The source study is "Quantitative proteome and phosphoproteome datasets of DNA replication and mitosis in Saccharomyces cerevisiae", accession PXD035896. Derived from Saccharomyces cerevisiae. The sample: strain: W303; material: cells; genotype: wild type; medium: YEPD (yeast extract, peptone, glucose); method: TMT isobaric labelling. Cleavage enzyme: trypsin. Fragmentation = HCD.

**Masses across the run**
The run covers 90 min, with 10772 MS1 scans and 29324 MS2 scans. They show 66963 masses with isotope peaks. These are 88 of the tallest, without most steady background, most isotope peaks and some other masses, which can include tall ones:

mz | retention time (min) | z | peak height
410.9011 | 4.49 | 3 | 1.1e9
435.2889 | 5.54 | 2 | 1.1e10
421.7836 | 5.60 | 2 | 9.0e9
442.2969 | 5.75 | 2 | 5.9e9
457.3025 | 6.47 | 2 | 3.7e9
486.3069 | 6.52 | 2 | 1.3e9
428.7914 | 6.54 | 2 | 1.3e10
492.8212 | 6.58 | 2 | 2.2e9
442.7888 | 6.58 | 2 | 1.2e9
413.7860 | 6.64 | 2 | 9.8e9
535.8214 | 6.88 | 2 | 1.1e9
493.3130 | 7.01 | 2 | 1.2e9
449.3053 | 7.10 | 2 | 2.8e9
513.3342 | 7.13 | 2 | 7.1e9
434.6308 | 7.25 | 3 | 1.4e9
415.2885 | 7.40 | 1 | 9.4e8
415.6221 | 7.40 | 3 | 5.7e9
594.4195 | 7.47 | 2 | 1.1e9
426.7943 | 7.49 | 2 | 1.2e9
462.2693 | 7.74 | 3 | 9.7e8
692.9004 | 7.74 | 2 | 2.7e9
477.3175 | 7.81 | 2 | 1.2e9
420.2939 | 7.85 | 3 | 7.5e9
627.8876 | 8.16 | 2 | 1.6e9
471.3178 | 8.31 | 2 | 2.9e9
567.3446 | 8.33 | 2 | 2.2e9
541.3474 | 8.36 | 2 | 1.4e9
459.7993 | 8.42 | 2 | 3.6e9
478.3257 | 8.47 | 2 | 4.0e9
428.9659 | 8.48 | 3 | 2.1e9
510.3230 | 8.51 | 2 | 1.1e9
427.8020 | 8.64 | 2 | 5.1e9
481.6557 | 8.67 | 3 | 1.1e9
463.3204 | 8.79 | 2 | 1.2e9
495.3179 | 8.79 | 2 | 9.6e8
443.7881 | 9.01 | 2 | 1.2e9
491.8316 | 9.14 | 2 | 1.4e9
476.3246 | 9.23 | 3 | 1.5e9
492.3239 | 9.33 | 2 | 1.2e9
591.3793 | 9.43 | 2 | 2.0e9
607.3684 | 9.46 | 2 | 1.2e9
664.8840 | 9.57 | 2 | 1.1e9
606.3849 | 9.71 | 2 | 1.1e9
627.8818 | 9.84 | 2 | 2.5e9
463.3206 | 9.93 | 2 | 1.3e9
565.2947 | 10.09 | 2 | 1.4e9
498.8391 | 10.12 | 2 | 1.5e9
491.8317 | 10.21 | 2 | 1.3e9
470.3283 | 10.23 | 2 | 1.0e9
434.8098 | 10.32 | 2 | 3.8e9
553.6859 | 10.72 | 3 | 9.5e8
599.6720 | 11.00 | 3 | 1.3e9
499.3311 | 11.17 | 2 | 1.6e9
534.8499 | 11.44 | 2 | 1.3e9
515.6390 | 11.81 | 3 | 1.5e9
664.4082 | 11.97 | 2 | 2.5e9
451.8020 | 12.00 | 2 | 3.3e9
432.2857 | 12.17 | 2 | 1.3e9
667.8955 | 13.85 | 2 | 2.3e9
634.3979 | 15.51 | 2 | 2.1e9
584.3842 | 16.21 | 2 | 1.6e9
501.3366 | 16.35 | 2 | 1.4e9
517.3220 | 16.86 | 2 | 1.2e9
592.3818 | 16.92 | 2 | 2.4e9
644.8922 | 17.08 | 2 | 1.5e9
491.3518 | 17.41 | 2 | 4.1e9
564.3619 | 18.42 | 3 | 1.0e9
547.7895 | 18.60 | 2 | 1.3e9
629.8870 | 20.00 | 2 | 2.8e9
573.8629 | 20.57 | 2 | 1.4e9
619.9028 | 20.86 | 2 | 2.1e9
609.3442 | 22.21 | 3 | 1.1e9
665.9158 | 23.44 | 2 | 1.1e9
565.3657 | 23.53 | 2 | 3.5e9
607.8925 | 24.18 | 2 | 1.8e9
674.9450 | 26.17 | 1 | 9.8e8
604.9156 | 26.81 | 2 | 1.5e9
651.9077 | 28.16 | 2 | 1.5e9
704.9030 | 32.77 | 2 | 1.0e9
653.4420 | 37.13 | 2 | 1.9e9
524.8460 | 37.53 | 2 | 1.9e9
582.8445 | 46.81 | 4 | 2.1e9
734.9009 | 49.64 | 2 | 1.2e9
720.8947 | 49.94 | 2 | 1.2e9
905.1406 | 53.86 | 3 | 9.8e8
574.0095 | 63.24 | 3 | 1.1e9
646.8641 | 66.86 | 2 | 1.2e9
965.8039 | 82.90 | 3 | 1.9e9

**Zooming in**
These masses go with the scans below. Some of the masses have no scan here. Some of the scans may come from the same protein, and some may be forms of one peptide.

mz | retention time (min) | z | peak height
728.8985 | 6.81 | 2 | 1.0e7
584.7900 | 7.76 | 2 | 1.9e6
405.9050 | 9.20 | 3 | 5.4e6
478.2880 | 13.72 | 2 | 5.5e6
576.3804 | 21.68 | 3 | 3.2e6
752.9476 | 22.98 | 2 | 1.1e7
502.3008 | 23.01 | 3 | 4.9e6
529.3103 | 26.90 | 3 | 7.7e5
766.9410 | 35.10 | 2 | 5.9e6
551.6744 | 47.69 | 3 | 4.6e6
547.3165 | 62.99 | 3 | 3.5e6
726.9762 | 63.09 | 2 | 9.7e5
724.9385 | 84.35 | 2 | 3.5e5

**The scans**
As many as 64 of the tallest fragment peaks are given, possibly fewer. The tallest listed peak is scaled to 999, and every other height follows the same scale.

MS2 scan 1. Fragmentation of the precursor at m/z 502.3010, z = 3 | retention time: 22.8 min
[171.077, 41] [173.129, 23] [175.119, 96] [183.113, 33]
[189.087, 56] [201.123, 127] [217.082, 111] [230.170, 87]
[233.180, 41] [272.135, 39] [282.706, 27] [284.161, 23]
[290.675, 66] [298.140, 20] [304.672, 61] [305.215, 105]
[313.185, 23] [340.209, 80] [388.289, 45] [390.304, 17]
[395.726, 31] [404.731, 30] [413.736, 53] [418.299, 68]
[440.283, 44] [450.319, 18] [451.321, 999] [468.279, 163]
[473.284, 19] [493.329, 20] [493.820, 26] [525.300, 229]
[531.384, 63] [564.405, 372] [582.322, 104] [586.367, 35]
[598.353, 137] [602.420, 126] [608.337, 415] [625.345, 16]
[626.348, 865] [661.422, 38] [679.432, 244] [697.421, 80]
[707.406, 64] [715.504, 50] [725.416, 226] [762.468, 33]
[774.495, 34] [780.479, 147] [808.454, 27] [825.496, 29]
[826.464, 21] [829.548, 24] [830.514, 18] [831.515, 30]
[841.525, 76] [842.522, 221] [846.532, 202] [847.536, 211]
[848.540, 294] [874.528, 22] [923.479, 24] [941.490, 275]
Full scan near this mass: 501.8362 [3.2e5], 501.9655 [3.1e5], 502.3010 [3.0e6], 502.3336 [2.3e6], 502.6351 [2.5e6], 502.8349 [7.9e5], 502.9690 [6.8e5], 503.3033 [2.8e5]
Peptide: [TMTpro]-YGTVTDLK[TMTpro] (very high, 99%)
Source protein: Nuclear polyadenylated RNA-binding protein 4 (HRP1, Q99383)
Fragment annotation: 173.129 is int(TV-CO), 183.113 is int(TV-H2O), 189.087 is int(TD-CO), 201.123 is int(TV), 217.082 is int(TD), 282.706 is y2 2+, 305.215 is whole tag, 451.321 is y1, 468.279 is b1, 525.300 is b2, 564.405 is y2, 598.353 is a3, 608.337 is b3-H2O, 626.348 is b3, 661.422 is y3-H2O, 679.432 is y3, 697.421 is a4, 707.406 is b4-H2O, 725.416 is b4, 762.468 is y4-H2O, 780.479 is y4, 808.454 is b5-H2O, 826.464 is b5, 923.479 is b6-H2O, 941.490 is b6

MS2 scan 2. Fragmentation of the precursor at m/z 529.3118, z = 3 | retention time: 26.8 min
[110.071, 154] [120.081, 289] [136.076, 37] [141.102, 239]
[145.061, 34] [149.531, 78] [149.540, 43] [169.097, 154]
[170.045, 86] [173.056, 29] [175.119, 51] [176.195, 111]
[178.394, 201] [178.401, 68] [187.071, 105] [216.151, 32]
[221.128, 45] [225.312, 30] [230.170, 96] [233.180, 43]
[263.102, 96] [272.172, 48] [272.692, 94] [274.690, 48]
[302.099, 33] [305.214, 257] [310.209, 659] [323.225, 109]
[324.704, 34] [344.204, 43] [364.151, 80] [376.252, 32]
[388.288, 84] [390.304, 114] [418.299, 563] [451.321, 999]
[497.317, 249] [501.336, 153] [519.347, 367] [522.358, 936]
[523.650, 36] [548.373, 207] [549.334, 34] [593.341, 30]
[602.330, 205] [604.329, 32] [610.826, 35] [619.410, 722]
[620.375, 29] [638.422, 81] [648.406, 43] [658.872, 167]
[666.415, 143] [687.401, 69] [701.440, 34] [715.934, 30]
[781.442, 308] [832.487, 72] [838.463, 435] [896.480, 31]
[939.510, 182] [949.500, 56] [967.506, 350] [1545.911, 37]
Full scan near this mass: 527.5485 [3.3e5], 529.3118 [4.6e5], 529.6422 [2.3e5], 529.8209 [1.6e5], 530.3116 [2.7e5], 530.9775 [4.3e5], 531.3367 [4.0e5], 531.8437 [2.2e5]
Peptide: [TMTpro]-ITFDGEPAK[TMTpro] (high, 90%)
Source protein: Ubiquitin fusion degradation protein 1 (UFD1, P53044)
Fragment annotation: 120.081 is Imm-F, 141.102 is int(PA-CO), 145.061 is int(DG-CO), 169.097 is int(PA), 173.056 is int(DG), 187.071 is int(GE), 263.102 is int(FD), 302.099 is int(DGE), 305.214 is whole tag, 310.209 is y3 2+, 364.151 is int(TFD), 390.304 is a1, 418.299 is b1, 451.321 is y1, 501.336 is b2-H2O, 519.347 is b2, 522.358 is y2, 619.410 is y3, 638.422 is a3, 648.406 is b3-H2O, 666.415 is b3, 781.442 is b4, 838.463 is b5, 939.510 is a6, 949.500 is b6-H2O, 967.506 is b6

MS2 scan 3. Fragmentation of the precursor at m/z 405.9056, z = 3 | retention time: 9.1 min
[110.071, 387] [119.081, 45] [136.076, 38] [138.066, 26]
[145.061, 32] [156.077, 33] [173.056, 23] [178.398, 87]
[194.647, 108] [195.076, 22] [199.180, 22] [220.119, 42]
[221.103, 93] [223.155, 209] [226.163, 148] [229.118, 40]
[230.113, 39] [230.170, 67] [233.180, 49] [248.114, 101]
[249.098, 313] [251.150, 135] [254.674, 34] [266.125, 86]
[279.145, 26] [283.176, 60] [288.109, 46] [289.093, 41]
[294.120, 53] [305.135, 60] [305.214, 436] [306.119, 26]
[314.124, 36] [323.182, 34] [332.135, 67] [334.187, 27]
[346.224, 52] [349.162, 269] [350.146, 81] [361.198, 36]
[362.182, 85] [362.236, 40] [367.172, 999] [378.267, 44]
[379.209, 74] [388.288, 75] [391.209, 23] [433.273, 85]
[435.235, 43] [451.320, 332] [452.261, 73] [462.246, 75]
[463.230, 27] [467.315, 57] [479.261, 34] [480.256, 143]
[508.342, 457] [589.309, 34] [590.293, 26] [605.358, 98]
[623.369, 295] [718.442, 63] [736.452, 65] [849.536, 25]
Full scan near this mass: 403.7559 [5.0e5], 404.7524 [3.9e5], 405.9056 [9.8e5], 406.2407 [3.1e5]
Peptide: TQHILDGK[TMTpro] (very high, 99%)
Source protein: Nuclear polyadenylated RNA-binding protein 4 (HRP1, Q99383)
Fragment annotation: 110.071 is Imm-H, 145.061 is int(DG-CO), 173.056 is int(DG), 223.155 is int(HI-CO), 226.163 is y1 2+, 229.118 is int(LD), 230.113 is b2, 251.150 is int(HI), 254.674 is y2 2+, 266.125 is int(QH), 305.214 is whole tag, 349.162 is b3-H2O, 350.146 is b3-NH3, 367.172 is b3, 379.209 is int(QHI), 451.320 is y1, 452.261 is a4, 462.246 is b4-H2O, 463.230 is b4-NH3, 479.261 is int(HILD), 480.256 is b4, 508.342 is y2, 605.358 is y3-H2O, 623.369 is y3, 718.442 is y4-H2O, 736.452 is y4, 849.536 is y5

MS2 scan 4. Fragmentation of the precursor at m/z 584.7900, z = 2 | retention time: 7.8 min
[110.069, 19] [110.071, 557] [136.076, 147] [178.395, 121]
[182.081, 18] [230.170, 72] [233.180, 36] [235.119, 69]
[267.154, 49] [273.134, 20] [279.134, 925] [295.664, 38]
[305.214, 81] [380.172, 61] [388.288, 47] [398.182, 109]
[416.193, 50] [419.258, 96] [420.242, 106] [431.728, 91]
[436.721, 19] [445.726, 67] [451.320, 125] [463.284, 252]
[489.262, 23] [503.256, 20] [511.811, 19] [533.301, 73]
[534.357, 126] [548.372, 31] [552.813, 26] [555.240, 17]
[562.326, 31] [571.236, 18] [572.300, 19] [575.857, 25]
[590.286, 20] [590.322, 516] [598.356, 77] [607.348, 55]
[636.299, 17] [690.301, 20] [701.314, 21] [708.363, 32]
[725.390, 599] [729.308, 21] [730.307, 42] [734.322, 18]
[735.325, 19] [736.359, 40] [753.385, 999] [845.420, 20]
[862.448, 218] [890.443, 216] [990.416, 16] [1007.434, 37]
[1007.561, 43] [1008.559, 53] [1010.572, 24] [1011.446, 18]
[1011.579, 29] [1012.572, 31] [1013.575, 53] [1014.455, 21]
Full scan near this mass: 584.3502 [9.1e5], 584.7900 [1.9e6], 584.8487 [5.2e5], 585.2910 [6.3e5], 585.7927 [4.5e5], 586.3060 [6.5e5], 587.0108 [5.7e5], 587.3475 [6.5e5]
Peptide: [TMTpro]-NNGYHPY (very high, 98%)
Source protein: Nuclear polyadenylated RNA-binding protein 4 (HRP1, Q99383)
Fragment annotation: 110.071 is Imm-H, 136.076 is Imm-Y, 182.081 is y1, 235.119 is int(HP), 279.134 is y2, 305.214 is whole tag, 398.182 is y3-H2O, 416.193 is y3, 419.258 is b1, 436.721 is b5-H2O 2+, 445.726 is b5 2+, 533.301 is b2, 562.326 is a3, 590.322 is b3, 725.390 is a4, 736.359 is b4-NH3, 753.385 is b4, 862.448 is a5, 890.443 is b5

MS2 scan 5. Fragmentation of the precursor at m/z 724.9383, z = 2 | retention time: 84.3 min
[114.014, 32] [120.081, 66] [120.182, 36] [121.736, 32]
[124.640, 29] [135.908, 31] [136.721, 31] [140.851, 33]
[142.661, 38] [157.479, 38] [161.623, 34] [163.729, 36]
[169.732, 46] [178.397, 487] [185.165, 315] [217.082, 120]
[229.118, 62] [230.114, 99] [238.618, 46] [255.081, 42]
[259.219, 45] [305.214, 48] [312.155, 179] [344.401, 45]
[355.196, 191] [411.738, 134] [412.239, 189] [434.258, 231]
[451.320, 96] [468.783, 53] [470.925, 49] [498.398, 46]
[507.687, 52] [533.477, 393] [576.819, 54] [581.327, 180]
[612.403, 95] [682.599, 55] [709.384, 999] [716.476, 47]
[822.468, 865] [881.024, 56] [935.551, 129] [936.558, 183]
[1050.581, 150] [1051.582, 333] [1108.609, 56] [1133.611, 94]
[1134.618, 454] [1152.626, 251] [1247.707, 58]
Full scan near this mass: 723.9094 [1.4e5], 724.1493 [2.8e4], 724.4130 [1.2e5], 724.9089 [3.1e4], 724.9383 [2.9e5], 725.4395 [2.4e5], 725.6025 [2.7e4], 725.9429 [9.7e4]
Peptide: no confident match

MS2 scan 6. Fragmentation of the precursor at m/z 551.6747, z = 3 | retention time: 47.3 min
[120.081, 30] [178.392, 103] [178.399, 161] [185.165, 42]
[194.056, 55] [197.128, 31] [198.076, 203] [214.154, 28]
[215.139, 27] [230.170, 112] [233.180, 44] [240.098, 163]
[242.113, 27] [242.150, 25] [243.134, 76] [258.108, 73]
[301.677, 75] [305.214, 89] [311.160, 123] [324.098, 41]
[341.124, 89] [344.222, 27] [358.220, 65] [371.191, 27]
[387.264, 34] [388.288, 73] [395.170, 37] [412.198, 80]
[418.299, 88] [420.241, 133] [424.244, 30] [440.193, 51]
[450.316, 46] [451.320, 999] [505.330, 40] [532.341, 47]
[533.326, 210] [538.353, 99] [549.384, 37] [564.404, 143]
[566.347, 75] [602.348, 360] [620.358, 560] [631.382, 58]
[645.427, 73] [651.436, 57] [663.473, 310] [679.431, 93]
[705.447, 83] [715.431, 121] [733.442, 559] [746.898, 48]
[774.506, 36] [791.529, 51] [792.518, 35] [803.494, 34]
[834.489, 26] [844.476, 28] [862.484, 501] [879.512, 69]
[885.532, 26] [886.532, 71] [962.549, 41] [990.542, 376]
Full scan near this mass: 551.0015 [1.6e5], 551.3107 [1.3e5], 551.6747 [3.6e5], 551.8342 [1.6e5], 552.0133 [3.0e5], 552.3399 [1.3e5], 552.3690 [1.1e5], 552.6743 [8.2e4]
Peptide: [TMTpro]-DISLEQIVK[TMTpro] (high, 95%)
Source protein: NGG1-interacting factor 3 (NIF3, P53081)
Fragment annotation: 214.154 is int(QI-CO), 215.139 is int(LE-CO), 240.098 is int(EQ-H2O), 242.150 is int(QI), 243.134 is int(LE), 258.108 is int(EQ), 305.214 is whole tag, 371.191 is int(LEQ), 420.241 is b1, 451.320 is y1, 505.330 is a2, 533.326 is b2, 602.348 is b3-H2O, 620.358 is b3, 663.473 is y3, 705.447 is a4, 715.431 is b4-H2O, 733.442 is b4, 774.506 is y4-NH3, 791.529 is y4, 834.489 is a5, 844.476 is b5-H2O, 862.484 is b5, 962.549 is a6, 990.542 is b6

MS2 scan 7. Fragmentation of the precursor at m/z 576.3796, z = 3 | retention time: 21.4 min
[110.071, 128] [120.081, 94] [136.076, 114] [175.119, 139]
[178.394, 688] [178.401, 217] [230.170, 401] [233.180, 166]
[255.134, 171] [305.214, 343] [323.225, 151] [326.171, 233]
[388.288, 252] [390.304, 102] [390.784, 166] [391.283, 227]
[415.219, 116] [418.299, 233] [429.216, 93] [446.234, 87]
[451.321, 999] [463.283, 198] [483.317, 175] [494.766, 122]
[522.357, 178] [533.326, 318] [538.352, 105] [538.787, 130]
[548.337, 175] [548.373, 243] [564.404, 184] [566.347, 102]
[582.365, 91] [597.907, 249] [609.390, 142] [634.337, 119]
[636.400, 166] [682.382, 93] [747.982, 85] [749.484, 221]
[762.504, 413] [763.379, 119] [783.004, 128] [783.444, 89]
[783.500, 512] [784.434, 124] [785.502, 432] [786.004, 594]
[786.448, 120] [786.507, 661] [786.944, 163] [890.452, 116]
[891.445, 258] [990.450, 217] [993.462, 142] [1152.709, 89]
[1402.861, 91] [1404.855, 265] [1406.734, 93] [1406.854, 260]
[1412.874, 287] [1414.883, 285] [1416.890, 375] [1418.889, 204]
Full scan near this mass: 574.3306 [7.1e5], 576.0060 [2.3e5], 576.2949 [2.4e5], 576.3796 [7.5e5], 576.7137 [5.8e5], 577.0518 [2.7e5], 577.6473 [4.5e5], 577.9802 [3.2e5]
Peptide: [TMTpro]-IDK[TMTpro]PTIK[TMTpro] (moderate, 75%)
Source protein: Protein ATC1/LIC4 (ATC1, Q04005), if the peptide is right
Fragment annotation: 305.214 is whole tag, 390.304 is a1, 418.299 is b1, 451.321 is y1, 483.317 is b3 2+, 533.326 is b2, 564.404 is y2, 582.365 is b5 2+, 597.907 is y5 2+, 762.504 is y4

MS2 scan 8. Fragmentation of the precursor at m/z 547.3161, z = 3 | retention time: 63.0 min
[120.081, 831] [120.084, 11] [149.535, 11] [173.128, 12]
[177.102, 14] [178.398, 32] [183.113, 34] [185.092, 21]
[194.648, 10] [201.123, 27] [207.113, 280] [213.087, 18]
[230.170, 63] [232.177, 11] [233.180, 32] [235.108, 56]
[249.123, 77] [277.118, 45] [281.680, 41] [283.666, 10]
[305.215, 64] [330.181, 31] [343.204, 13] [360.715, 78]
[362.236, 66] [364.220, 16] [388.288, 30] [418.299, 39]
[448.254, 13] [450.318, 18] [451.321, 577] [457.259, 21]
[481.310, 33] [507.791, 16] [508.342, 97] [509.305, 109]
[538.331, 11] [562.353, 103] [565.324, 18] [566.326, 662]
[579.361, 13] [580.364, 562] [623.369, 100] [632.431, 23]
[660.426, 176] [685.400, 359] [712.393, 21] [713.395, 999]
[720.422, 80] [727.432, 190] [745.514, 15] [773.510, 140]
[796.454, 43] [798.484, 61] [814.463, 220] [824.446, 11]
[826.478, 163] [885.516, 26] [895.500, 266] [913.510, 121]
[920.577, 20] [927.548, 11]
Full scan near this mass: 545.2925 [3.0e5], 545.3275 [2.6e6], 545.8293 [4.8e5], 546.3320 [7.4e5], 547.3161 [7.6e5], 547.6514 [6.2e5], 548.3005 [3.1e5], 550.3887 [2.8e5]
Peptide: [TMTpro]-GFGFLSFEK[TMTpro] (very high, 99%)
Source protein: Nuclear polyadenylated RNA-binding protein 4 (HRP1, Q99383)
Fragment annotation: 120.081 is Imm-F, 173.128 is int(LS-CO), 183.113 is int(LS-H2O), 201.123 is int(LS), 207.113 is int(SF-CO), 235.108 is int(SF), 249.123 is int(FE-CO), 277.118 is int(FE), 281.680 is y2-H2O 2+, 305.215 is whole tag, 362.236 is b1, 364.220 is y3 2+, 451.321 is y1, 481.310 is a2, 509.305 is b2, 538.331 is a3, 562.353 is y2-H2O, 566.326 is b3, 580.364 is y2, 685.400 is a4, 713.395 is b4, 727.432 is y3, 796.454 is y4-H2O, 798.484 is a5, 814.463 is y4, 826.478 is b5, 885.516 is a6, 895.500 is b6-H2O, 913.510 is b6, 927.548 is y5

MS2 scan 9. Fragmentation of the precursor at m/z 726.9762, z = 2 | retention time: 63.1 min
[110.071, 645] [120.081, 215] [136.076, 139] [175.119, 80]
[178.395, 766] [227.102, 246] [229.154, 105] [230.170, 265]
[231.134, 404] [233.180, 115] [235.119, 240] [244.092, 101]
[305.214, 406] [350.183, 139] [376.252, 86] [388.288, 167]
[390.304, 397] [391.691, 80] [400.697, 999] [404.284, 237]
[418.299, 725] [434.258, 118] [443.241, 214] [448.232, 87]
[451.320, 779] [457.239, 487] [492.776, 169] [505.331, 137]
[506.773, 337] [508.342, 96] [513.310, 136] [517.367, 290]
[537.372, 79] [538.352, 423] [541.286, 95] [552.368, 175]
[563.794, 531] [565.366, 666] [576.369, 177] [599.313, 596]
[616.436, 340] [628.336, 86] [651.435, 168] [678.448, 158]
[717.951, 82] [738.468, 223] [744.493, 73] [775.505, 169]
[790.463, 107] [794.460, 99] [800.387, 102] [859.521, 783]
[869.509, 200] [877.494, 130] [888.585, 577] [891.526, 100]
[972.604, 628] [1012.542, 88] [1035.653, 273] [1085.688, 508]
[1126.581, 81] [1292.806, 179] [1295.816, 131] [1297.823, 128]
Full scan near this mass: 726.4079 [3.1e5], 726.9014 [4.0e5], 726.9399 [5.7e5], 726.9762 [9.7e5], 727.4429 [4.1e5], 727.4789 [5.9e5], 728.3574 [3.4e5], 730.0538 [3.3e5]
Peptide: [TMTpro]-IFPLLNK[TMTpro] (moderate, 70%); alternatively [TMTpro]-ILPFINK[TMTpro] (very low, 20%)
More than one sequence is compatible with the scan.
Source protein: Ribonuclease Z (TRZ1, P36159), if the peptide is right
Fragment annotation, assuming the first: 120.081 is Imm-F, 305.214 is whole tag, 390.304 is a1, 418.299 is b1, 451.320 is y1, 537.372 is a2, 565.366 is b2, 678.448 is y3, 775.505 is b4, 888.585 is b5, 1035.653 is y6

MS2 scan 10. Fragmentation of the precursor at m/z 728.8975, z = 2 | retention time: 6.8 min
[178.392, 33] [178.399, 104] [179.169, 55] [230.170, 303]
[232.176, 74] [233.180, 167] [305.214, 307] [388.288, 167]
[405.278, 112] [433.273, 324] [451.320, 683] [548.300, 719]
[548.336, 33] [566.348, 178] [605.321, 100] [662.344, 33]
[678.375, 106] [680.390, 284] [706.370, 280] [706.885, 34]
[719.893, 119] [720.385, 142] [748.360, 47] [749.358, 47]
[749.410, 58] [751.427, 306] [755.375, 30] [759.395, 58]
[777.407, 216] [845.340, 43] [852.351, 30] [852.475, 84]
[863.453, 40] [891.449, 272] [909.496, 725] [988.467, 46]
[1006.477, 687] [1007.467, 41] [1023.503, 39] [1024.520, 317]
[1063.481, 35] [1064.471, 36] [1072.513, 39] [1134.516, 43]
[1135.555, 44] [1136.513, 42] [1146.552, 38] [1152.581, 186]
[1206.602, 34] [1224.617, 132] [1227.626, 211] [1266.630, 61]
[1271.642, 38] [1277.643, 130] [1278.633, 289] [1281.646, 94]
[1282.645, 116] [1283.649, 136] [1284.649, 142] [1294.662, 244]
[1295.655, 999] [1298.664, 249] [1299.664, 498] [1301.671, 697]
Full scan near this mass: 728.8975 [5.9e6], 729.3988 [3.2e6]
Peptide: [TMTpro]-QDGTANDK[TMTpro] (very high, 99%)
Source protein: Nuclear polyadenylated RNA-binding protein 4 (HRP1, Q99383)
Fragment annotation: 305.214 is whole tag, 405.278 is a1, 433.273 is b1, 451.320 is y1, 548.300 is b2, 548.336 is y2-H2O, 566.348 is y2, 605.321 is b3, 678.375 is a4, 680.390 is y3, 706.370 is b4, 719.893 is precursor-H2O 2+, 720.385 is precursor-NH3 2+, 749.410 is a5, 751.427 is y4, 759.395 is b5-H2O, 777.407 is b5, 852.475 is y5, 863.453 is a6, 891.449 is b6, 909.496 is y6, 988.467 is b7-H2O, 1006.477 is b7, 1024.520 is y7

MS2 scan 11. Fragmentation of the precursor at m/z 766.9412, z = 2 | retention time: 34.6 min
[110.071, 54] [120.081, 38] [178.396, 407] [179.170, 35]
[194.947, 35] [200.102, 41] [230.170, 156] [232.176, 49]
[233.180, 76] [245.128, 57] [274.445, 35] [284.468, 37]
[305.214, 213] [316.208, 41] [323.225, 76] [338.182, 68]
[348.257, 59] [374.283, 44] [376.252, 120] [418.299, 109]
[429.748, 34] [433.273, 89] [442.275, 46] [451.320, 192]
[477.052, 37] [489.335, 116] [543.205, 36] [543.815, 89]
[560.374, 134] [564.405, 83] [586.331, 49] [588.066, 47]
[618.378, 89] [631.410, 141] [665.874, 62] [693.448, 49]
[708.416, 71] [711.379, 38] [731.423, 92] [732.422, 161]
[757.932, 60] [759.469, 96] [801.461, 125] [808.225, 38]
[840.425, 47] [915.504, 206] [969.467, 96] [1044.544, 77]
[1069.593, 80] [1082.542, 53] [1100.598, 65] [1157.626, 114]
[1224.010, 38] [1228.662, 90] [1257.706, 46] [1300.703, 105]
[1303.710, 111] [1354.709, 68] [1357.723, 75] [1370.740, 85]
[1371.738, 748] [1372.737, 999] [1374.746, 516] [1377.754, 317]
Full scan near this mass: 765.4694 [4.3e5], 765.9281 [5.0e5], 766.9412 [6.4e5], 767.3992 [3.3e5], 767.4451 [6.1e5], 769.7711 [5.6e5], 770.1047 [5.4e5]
Peptide: [TMTpro]-QFMEELK[TMTpro] (high, 90%)
Source protein: Cell division control protein 3 (CDC3, P32457)
Fragment annotation: 120.081 is Imm-F, 305.214 is whole tag, 433.273 is b1, 451.320 is y1, 564.405 is y2, 693.448 is y3, 711.379 is b3, 757.932 is precursor-H2O 2+, 840.425 is b4, 969.467 is b5, 1082.542 is b6, 1100.598 is y6

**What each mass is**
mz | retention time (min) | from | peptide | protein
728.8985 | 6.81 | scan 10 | [TMTpro]-QDGTANDK[TMTpro] | HRP1
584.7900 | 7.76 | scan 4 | [TMTpro]-NNGYHPY | HRP1
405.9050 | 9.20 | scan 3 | TQHILDGK[TMTpro] | HRP1
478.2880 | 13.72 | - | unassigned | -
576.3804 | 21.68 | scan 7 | [TMTpro]-IDK[TMTpro]PTIK[TMTpro] (uncertain) | ATC1, if the peptide is right
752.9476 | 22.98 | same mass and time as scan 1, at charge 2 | [TMTpro]-YGTVTDLK[TMTpro] | HRP1
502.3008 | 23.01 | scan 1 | [TMTpro]-YGTVTDLK[TMTpro] | HRP1
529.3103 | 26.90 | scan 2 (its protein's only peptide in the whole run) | [TMTpro]-ITFDGEPAK[TMTpro] | UFD1 (rests on one peptide)
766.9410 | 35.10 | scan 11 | [TMTpro]-QFMEELK[TMTpro] | CDC3
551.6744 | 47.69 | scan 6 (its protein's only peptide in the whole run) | [TMTpro]-DISLEQIVK[TMTpro] | NIF3 (rests on one peptide)
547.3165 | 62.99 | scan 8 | [TMTpro]-GFGFLSFEK[TMTpro] | HRP1
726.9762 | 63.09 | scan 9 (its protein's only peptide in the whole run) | [TMTpro]-IFPLLNK[TMTpro] (uncertain) | TRZ1, if the peptide is right (rests on one peptide)
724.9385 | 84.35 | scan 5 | unassigned | -

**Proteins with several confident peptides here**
- Scans 1, 3, 4, 8 and 10: 5 peptides of Nuclear polyadenylated RNA-binding protein 4 (HRP1, Q99383). These scans cover residues 77-84, 182-189, 201-209, 219-226 and 526-532 of its 534 residues.